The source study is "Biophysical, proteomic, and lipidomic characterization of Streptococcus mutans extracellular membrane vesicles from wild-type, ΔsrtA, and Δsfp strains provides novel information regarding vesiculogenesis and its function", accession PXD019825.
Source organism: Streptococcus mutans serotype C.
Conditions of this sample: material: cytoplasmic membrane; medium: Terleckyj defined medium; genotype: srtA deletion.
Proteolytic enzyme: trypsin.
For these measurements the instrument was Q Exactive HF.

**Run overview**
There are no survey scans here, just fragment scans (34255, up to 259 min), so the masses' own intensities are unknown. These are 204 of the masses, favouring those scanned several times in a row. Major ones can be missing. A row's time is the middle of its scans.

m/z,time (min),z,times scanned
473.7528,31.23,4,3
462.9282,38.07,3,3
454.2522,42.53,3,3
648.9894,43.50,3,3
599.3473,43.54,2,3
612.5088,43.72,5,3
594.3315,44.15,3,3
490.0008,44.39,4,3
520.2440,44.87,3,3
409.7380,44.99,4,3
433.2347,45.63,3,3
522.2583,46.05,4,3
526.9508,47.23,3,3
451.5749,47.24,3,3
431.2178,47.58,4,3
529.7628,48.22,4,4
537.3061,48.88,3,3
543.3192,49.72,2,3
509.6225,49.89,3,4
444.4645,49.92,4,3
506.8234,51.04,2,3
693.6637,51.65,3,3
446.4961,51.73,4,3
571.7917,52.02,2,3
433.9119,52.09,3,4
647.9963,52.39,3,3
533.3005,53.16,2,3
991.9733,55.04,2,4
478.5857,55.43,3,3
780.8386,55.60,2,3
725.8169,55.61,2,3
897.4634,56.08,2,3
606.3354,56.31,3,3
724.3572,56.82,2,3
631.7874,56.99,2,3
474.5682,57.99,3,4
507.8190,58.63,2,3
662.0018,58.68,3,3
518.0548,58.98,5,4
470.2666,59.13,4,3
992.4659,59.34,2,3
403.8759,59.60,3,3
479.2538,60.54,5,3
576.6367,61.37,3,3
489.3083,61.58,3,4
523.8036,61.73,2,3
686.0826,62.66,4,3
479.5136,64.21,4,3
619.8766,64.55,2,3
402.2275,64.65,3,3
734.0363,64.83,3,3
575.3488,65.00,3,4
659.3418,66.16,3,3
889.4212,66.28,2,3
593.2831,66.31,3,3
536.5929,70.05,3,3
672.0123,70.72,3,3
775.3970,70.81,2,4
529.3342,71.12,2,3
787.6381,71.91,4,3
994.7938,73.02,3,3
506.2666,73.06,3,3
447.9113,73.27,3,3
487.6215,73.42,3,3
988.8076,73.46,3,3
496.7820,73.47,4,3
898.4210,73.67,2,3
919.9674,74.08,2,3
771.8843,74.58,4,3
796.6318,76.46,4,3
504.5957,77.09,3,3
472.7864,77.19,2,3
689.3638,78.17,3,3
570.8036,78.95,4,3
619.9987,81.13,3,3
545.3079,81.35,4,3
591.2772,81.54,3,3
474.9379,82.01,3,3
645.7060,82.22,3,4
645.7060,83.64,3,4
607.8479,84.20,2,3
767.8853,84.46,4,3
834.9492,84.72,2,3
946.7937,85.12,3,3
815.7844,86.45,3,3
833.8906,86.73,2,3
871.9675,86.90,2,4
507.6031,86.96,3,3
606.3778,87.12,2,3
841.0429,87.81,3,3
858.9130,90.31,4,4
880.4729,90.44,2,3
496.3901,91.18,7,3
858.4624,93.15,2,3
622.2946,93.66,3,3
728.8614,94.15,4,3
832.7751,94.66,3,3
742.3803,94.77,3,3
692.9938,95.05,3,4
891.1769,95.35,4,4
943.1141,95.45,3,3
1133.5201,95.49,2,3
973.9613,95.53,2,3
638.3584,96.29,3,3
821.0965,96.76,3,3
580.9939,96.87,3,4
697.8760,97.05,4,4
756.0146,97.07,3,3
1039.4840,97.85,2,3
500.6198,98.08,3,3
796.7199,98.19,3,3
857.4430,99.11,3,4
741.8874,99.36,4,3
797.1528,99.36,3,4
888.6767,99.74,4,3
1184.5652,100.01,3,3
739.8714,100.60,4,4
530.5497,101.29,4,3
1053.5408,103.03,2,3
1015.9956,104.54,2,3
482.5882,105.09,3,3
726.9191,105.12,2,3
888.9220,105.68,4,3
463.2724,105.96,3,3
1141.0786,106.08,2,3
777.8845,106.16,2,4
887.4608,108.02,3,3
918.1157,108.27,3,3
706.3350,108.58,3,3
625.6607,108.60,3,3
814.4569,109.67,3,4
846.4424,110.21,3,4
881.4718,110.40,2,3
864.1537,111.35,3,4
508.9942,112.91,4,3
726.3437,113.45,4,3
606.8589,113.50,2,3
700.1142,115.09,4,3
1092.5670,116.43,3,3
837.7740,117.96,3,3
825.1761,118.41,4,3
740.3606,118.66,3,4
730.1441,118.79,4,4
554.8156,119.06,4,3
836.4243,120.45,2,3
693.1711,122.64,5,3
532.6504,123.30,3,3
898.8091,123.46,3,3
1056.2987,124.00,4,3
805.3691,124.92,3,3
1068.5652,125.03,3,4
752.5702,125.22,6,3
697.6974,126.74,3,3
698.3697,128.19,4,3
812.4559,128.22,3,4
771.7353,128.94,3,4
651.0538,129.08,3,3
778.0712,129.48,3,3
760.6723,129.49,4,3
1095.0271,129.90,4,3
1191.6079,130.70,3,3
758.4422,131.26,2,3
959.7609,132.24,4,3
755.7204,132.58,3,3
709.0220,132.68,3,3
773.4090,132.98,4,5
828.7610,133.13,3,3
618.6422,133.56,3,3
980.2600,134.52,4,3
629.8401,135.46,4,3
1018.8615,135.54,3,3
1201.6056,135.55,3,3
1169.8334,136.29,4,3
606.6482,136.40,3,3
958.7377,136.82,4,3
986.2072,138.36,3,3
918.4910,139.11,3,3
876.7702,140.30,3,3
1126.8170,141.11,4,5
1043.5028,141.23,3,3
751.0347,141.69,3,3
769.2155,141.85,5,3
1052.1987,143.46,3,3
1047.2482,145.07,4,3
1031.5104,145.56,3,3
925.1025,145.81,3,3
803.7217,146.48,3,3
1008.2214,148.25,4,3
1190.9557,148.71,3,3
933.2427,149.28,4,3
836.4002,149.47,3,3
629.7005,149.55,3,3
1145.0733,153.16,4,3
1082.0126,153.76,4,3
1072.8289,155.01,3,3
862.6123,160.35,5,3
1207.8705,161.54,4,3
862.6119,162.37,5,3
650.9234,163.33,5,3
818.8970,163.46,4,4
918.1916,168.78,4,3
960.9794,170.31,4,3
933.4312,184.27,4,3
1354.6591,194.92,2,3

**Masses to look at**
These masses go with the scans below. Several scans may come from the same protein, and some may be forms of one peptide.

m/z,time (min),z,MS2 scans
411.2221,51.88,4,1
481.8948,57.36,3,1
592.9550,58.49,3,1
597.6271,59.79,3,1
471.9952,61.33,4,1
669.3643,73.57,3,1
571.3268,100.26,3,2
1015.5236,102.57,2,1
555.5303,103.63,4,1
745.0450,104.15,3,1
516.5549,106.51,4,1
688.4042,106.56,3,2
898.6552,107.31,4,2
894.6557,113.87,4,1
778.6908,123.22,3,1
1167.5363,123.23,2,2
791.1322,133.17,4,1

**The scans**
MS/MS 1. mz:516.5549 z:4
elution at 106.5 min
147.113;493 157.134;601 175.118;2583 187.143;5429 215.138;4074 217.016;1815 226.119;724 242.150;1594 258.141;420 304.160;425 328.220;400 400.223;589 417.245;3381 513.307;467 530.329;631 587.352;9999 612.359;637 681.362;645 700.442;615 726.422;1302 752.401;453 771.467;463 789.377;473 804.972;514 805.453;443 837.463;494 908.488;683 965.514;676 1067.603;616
Best hit: TLIQGVLDRAPQALGILER
Estimated confidence: high, 99%
Protein: Asparagine--tRNA ligase (asnS, Q8DTM2)
Fragment matches: 175.118: y1, 304.160: y2, 417.245: y3, 530.329: y4, 587.352: y5, 700.442: y6, 771.467: y7, 612.359: y11++, 726.422: y13++, 215.138: b2, 328.220: b3, 513.307: b5, 1067.603: b10, 400.223: y3-NH3, 187.143: a2, 226.119: int. PQ, 242.150: int. IQ

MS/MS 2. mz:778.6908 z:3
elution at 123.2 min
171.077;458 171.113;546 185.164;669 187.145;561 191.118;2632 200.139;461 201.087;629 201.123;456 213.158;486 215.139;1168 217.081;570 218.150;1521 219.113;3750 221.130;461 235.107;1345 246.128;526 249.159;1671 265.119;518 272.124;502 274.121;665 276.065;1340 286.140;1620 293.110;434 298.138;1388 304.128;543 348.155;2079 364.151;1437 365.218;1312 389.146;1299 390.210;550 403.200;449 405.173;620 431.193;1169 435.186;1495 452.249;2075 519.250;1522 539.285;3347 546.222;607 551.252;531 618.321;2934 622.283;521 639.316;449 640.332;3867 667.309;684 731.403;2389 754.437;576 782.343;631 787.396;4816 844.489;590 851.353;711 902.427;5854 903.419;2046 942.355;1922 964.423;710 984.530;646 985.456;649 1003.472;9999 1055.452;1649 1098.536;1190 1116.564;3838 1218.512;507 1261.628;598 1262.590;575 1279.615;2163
Best hit: FAEYGVDC[+57.0215]LYLTDFTSSFAK
Estimated confidence: high, 99%
Protein: Riboflavin biosynthesis protein (IGS65_002560, A0AAX1K3T6)
Fragment matches: 218.150: y2, 365.218: y3, 452.249: y4, 539.285: y5, 640.332: y6, 787.396: y7, 902.427: y8, 1003.472: y9, 1116.564: y10, 1279.615: y11, 219.113: b2, 348.155: b3, 667.309: b6, 782.343: b7, 942.355: b8, 1055.452: b9, 1218.512: b10, 200.139: y2-H2O, 201.123: y2-NH3, 985.456: y9-H2O, 1098.536: y10-H2O, 1261.628: y11-H2O, 1262.590: y11-NH3, 903.419: y16-H2O++, 191.118: a2, 639.316: a6, 187.145: int. LT-CO, 201.087: int. AE, 215.139: int. LT, 217.081: int. TD, 235.107: int. SF, 246.128: int. C[+57.0215]L-CO, 272.124: int. GVD, 274.121: int. C[+57.0215]L, 276.065: int. DC[+57.0215], 364.151: int. AEY, 389.146: int. DC[+57.0215]L, 435.186: int. YGVD

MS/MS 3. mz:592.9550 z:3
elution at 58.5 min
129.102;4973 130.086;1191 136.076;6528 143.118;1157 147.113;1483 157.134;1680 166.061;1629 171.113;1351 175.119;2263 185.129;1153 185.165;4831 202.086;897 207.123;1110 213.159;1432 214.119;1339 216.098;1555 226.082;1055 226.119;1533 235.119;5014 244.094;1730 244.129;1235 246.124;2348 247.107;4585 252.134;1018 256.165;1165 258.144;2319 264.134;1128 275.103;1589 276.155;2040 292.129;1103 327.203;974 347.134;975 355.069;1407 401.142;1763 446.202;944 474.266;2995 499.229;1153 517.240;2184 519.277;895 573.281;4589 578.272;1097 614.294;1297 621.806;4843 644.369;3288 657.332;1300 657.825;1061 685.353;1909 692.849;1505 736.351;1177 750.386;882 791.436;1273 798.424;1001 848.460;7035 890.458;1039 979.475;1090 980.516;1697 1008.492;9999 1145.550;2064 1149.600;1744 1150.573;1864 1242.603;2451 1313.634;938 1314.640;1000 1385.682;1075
Best hit: QYGSVPHC[+57.0215]GFGLGLER
Estimated confidence: high, 99%
Protein: Asparagine--tRNA ligase (asnS, Q8DTM2)
Fragment matches: 175.119: y1, 474.266: y4, 644.369: y6, 791.436: y7, 848.460: y8, 1008.492: y9, 1145.550: y10, 573.281: y10++, 1242.603: y11, 621.806: y11++, 292.129: b2, 275.103: b2-NH3, 517.240: b5-H2O, 614.294: b6-H2O, 264.134: a2, 143.118: int. GL-CO, 171.113: int. GL, 207.123: int. PH-CO, 226.119: int. GSV-H2O, 235.119: int. PH, 244.129: int. GSV, 136.076: immonium Y

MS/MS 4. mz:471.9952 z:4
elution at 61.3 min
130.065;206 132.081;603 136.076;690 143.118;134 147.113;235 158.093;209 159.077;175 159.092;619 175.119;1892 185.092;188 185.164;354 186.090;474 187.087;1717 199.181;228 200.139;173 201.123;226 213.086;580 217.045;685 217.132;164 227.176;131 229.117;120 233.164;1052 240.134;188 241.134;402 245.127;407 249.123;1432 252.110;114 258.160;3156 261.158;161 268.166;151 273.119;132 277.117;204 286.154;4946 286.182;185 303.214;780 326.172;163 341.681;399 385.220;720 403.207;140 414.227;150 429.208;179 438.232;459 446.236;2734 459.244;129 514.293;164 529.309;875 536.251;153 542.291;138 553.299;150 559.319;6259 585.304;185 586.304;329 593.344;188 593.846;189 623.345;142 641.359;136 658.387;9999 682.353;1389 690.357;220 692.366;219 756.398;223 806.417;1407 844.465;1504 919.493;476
Best hit: FEPDLLNHINYPEKR
Estimated confidence: high, 99%
Protein: Riboflavin biosynthesis protein (IGS65_002560, A0AAX1K3T6)
Fragment matches: 175.119: y1, 303.214: y2, 529.309: y4, 692.366: y5, 806.417: y6, 919.493: y7, 756.398: y12++, 277.117: b2, 158.093: y1-NH3, 286.182: y2-NH3, 249.123: a2, 136.076: immonium Y
Apparently also in the isolation window: VWVIGVDR, charge 2, m/z 472.27; its peaks: 286.154: b2, 385.220: b3, 446.236: y4, 559.319: y5, 658.387: y6, 844.465: y7

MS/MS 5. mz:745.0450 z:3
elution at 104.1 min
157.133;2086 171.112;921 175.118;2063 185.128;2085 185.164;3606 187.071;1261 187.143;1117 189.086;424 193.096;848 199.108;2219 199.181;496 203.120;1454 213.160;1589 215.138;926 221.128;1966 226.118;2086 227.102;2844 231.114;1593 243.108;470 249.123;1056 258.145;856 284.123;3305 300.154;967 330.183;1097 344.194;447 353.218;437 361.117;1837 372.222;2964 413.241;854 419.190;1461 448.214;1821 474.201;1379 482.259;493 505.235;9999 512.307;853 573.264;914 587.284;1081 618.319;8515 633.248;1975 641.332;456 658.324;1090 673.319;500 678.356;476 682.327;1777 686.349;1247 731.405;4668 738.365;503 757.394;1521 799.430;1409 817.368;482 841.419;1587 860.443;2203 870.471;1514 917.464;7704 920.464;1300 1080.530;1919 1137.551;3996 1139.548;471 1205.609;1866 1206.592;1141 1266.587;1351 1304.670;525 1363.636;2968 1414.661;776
Best hit: not identified

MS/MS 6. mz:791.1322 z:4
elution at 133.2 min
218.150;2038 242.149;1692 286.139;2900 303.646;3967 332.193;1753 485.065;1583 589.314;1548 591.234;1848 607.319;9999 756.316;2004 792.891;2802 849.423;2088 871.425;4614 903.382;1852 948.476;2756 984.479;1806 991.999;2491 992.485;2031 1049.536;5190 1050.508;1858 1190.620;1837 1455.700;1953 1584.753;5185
Best hit: ASDYTAFFYLGDLIEYDKTNNIFQNAK
Estimated confidence: fairly high, 90%
Protein: Phosphate import ATP-binding protein PstB 2 (pstB2, Q8DU23)
Fragment matches: 218.150: y2, 332.193: y3, 607.319: y5, 948.476: y8, 1049.536: y9, 589.314: y10++, 1455.700: y12, 1584.753: y13, 792.891: y13++, 849.423: y14++, 991.999: y17++, 756.316: b7, 903.382: b8, 591.234: b6-H2O, 286.139: int. LGD

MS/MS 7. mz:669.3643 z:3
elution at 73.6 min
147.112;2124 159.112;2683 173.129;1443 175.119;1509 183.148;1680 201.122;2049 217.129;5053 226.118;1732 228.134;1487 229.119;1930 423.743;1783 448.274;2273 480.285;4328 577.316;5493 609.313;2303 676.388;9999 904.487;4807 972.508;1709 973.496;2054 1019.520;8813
Best hit: AGVKDKQFLDDIVETSLK
Estimated confidence: fairly high, 90%
Protein: Phosphate import ATP-binding protein PstB 2 (pstB2, Q8DU23)
Fragment matches: 147.112: y1, 448.274: y4, 577.316: y5, 676.388: y6, 904.487: y8, 1019.520: y9, 228.134: b3, 609.313: b11++, 173.129: int. SL-CO, 201.122: int. SL, 229.119: int. LD

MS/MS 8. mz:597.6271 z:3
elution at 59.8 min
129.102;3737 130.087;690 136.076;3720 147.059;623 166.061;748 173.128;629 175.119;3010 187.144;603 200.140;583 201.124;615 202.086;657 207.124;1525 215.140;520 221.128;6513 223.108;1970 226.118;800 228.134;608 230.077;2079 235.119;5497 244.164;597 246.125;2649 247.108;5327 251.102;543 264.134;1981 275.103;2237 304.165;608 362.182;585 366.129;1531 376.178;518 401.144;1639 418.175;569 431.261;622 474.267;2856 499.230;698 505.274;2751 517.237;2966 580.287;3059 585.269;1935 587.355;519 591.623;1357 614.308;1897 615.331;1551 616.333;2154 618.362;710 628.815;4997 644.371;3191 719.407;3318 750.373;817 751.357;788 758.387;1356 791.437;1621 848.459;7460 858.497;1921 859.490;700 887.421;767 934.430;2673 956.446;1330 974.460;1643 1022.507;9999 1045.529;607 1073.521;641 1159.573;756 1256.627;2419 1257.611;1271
Compared with scan 3, the neutral mass is about 14.02 Da heavier. The peaks in common include scan 3's y1, y4, y6, y7 and y8. Moved by the same mass, divided by the ion's charge: that scan's y9 to 1022.507, y10 to 1159.573, y10++ to 580.287, y11 to 1256.627, y11++ to 628.815.
Best hit: QYGSVPHC[+71.0371]GFGLGLER
Estimated confidence: fairly high, 90%
Protein: Asparagine--tRNA ligase (asnS, Q8DTM2)
Fragment matches: 175.119: y1, 304.165: y2, 474.267: y4, 587.355: y5, 644.371: y6, 791.437: y7, 848.459: y8, 1022.507: y9, 1159.573: y10, 580.287: y10++, 1256.627: y11, 628.815: y11++, 750.373: y14++, 275.103: b2-NH3, 418.175: b4-H2O, 517.237: b5-H2O, 751.357: b7-H2O, 376.178: b7-H2O++, 264.134: a2, 591.623: parent-H2O+++, 207.124: int. PH-CO, 228.134: int. GLG, 235.119: int. PH, 136.076: immonium Y

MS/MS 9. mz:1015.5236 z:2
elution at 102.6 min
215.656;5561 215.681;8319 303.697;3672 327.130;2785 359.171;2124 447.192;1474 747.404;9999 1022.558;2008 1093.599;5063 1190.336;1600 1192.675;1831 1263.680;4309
Best hit: DGTAFFQAVAFKPNFIEK
Estimated confidence: low, 60%
Protein: Asparagine--tRNA ligase (asnS, Q8DTM2), if the peptide is right
Fragment matches: 747.404: y6, 1022.558: y8, 1093.599: y9, 1192.675: y10, 327.130: b4-H2O, 359.171: int. PNF

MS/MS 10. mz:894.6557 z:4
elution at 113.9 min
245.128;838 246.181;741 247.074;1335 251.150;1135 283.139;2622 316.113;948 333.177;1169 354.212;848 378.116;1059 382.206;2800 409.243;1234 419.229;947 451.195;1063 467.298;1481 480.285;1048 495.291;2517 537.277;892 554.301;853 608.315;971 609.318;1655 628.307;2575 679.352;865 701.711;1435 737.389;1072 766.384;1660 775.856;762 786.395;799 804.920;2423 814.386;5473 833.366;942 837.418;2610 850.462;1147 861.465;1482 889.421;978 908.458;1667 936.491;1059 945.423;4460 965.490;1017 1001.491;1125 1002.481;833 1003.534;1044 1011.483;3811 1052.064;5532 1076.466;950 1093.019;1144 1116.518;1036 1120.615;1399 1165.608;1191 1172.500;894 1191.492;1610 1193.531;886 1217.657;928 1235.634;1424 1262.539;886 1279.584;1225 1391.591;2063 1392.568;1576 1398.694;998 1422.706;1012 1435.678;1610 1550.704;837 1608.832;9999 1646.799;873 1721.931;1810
Best hit: HLTEFWMMDAEYPFMSHEQSLDLQEAYVK
Estimated confidence: high, 99%
Protein: Asparagine--tRNA ligase (asnS, Q8DTM2)
Fragment matches: 246.181: y2, 409.243: y3, 480.285: y4, 609.318: y5, 850.462: y7, 965.490: y8, 1165.608: y10, 1422.706: y12, 1646.799: y14, 889.421: y15++, 1011.483: y17++, 1093.019: y18++, 251.150: b2, 628.307: b5, 814.386: b6, 945.423: b7, 1076.466: b8, 1191.492: b9, 1262.539: b10, 1002.481: y17-H2O++, 786.395: a6, 316.113: int. DAE, 378.116: int. MMD
Apparently also in the isolation window: SLAPWVGNYWGNGGQWAASAAAAGYR, charge 3, m/z 894.43; its peaks: 537.277: y5, 608.315: y6, 679.352: y7, 766.384: y8, 837.418: y9, 908.458: y10

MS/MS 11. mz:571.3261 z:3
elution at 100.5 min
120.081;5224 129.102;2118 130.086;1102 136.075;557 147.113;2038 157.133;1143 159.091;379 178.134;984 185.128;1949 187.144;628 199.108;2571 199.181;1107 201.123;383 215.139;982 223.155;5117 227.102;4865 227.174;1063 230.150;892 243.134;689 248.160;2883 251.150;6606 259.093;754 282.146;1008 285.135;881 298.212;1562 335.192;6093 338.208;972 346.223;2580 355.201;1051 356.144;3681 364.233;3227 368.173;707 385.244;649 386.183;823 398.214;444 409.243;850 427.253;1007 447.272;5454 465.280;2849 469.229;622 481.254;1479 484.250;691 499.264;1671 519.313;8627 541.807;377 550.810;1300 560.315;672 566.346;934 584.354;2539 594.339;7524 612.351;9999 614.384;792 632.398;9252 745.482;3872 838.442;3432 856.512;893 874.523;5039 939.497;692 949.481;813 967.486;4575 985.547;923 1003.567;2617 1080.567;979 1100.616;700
Best hit: HIITFPEEILALSTK
Estimated confidence: high, 99%
Protein: Phosphate import ATP-binding protein PstB 2 (pstB2, Q8DU23)
Fragment matches: 147.113: y1, 248.160: y2, 335.192: y3, 519.313: y5, 632.398: y6, 745.482: y7, 874.523: y8, 1003.567: y9, 1100.616: y10, 550.810: y10++, 251.150: b2, 364.233: b3, 465.280: b4, 612.351: b5, 355.201: b6++, 838.442: b7, 967.486: b8, 484.250: b8++, 1080.567: b9, 129.102: y1-H2O, 130.086: y1-NH3, 230.150: y2-H2O, 159.091: y3-H2O++, 614.384: y6-H2O, 856.512: y8-H2O, 985.547: y9-H2O, 541.807: y10-H2O++, 346.223: b3-H2O, 447.272: b4-H2O, 594.339: b5-H2O, 949.481: b8-H2O, 223.155: a2, 584.354: a5, 939.497: a8, 157.133: int. LA-CO, 185.128: int. LA, 187.144: int. IT-CO, 199.108: int. PE-CO, 199.181: int. II-CO, 201.123: int. LS, 215.139: int. IT, 227.102: int. PE, 227.174: int. II, 243.134: int. EI, 259.093: int. EE, 298.212: int. ILA, 356.144: int. PEE, 385.244: int. LALS, 427.253: int. EILA, 469.229: int. PEEI, 120.081: immonium F

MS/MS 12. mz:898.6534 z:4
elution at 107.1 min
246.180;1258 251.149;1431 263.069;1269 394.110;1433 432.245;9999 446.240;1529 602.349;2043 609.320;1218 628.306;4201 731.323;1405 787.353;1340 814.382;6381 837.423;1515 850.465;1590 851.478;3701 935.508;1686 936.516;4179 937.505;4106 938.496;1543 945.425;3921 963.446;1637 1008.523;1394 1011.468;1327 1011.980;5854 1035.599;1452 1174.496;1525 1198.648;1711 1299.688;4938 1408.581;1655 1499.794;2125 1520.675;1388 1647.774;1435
Relative to scan 10, this peptide measures about 15.99 Da heavier. The peaks in common include that scan's b2, b5, b6, b7, y2, y5 and y7.
Best hit: HLTEFWMM[+15.9949]DAEYPFMSHEQSLDLQEAYVK
Estimated confidence: medium, 65%
Runners-up: HLTEFWMMDAEYPFM[+15.9949]SHEQSLDLQEAYVK (very low, 25%)
Protein: Asparagine--tRNA ligase (asnS, Q8DTM2)
Fragment matches (first sequence): 246.180: y2, 609.320: y5, 850.465: y7, 251.149: b2, 628.306: b5, 814.382: b6, 945.425: b7, 394.110: int. MM[+15.9949]D

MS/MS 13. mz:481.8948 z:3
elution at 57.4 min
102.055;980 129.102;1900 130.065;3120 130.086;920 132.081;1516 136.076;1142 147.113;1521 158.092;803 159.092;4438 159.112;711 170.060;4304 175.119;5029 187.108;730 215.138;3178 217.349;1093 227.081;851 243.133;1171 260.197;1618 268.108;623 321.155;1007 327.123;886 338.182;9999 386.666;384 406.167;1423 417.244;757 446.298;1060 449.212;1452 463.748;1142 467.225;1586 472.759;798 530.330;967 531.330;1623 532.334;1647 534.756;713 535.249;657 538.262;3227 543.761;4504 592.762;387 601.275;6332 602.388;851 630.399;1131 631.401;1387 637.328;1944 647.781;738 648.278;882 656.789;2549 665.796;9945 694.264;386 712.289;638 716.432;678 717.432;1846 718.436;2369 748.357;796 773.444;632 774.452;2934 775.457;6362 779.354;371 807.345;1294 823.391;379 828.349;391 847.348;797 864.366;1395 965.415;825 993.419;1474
Best hit: unassigned

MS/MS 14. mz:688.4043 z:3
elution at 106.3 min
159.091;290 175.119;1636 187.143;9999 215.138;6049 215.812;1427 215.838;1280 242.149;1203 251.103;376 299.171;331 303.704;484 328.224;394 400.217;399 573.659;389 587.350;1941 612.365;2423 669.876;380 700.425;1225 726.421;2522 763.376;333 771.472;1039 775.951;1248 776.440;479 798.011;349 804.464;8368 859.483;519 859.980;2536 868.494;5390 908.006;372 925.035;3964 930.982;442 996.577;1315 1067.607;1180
The same neutral mass as scan 1, in a different charge state and at about the same time. Shared peaks include that scan's b2, b3, b10, y1, y5, y6, y7 and y13++.
Best hit: TLIQGVLDRAPQALGILER
Estimated confidence: high, 99%
Protein: Asparagine--tRNA ligase (asnS, Q8DTM2)
Fragment matches: 175.119: y1, 587.350: y5, 700.425: y6, 771.472: y7, 669.876: y12++, 726.421: y13++, 775.951: y14++, 804.464: y15++, 868.494: y16++, 925.035: y17++, 215.138: b2, 328.224: b3, 612.365: b6, 996.577: b9, 1067.607: b10, 400.217: y3-NH3, 859.483: y16-H2O++, 859.980: y16-NH3++, 187.143: a2, 242.149: int. IQ, 299.171: int. IQG

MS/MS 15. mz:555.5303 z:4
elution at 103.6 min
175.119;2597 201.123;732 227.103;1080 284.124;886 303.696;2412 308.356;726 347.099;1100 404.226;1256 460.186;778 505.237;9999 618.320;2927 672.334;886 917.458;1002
Best hit: VLC[+57.0215]ADLLAPEGYGEIIGGSER
Estimated confidence: fairly high, 90%
Protein: Asparagine--tRNA ligase (asnS, Q8DTM2)
Fragment matches: 175.119: y1, 505.237: y5, 618.320: y6, 917.458: y9, 672.334: b6, 227.103: int. PE, 284.124: int. PEG, 460.186: int. LC[+57.0215]AD

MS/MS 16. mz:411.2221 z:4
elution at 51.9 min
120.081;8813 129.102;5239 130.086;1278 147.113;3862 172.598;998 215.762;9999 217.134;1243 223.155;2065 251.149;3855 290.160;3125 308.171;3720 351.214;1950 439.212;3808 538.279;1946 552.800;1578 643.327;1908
Best hit: HIGMVFQRPNPFAK
Estimated confidence: fairly high, 90%
Protein: Phosphate import ATP-binding protein PstB 2 (pstB2, Q8DU23)
Fragment matches: 147.113: y1, 552.800: y9++, 251.149: b2, 308.171: b3, 439.212: b4, 538.279: b5, 129.102: y1-H2O, 130.086: y1-NH3, 290.160: b3-H2O, 223.155: a2, 120.081: immonium F

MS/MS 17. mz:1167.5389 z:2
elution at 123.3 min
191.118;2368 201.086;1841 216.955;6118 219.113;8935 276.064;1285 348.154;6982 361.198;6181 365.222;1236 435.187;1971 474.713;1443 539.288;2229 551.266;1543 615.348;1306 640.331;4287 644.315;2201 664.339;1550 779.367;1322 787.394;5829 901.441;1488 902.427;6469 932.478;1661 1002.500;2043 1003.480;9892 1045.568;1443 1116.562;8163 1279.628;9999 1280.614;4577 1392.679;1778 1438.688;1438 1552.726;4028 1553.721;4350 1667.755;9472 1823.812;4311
Same neutral mass as scan 2, at another charge and at about the same time. The peaks in common include that scan's y3, y5, y6, y7, y8, y9, y10 and y11.
Best hit: FAEYGVDC[+57.0215]LYLTDFTSSFAK
Estimated confidence: high, 99%
Protein: Riboflavin biosynthesis protein (IGS65_002560, A0AAX1K3T6)
Fragment matches: 365.222: y3, 539.288: y5, 640.331: y6, 787.394: y7, 902.427: y8, 1003.480: y9, 1116.562: y10, 1279.628: y11, 1392.679: y12, 1552.726: y13, 1667.755: y14, 219.113: b2, 348.154: b3, 191.118: a2, 201.086: int. AE, 276.064: int. DC[+57.0215], 435.187: int. YGVD, 1553.721: y13 isotope

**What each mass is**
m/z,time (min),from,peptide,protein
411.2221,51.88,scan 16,HIGMVFQRPNPFAK,pstB2
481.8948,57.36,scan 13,no label,-
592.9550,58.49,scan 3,QYGSVPHC[+57.0215]GFGLGLER,asnS
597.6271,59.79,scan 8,QYGSVPHC[+71.0371]GFGLGLER,asnS
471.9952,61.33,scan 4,FEPDLLNHINYPEKR,Riboflavin biosynthesis protein (A0AAX1K3T6)
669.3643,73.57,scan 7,AGVKDKQFLDDIVETSLK,pstB2
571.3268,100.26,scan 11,HIITFPEEILALSTK,pstB2
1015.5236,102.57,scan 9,DGTAFFQAVAFKPNFIEK (uncertain),"asnS, if the peptide is right"
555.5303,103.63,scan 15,VLC[+57.0215]ADLLAPEGYGEIIGGSER,asnS
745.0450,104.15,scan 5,no label,-
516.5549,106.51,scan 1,TLIQGVLDRAPQALGILER,asnS
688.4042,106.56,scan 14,TLIQGVLDRAPQALGILER,asnS
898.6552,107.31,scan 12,HLTEFWMM[+15.9949]DAEYPFMSHEQSLDLQEAYVK (site uncertain),asnS
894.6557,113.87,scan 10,HLTEFWMMDAEYPFMSHEQSLDLQEAYVK,asnS
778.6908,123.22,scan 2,FAEYGVDC[+57.0215]LYLTDFTSSFAK,Riboflavin biosynthesis protein (A0AAX1K3T6)
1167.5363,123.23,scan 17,FAEYGVDC[+57.0215]LYLTDFTSSFAK,Riboflavin biosynthesis protein (A0AAX1K3T6)
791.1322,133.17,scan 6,ASDYTAFFYLGDLIEYDKTNNIFQNAK,pstB2

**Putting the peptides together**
- Scans 1, 3, 8, 10, 12, 14 and 15: 4 peptides of Asparagine--tRNA ligase (asnS, Q8DTM2). These scans cover residues 226-273, 358-378 and 407-422 of its 448 residues. Scan 9 may belong here too.
- Scans 2, 4 and 17: 2 peptides of Riboflavin biosynthesis protein (IGS65_002560, A0AAX1K3T6). These scans cover residues 66-80 and 84-103 of its 306 residues.
- Scans 6, 7, 11 and 16: 4 peptides of Phosphate import ATP-binding protein PstB 2 (pstB2, Q8DU23). These scans cover residues 10-24, 102-115, 128-145 and 228-254 of its 267 residues.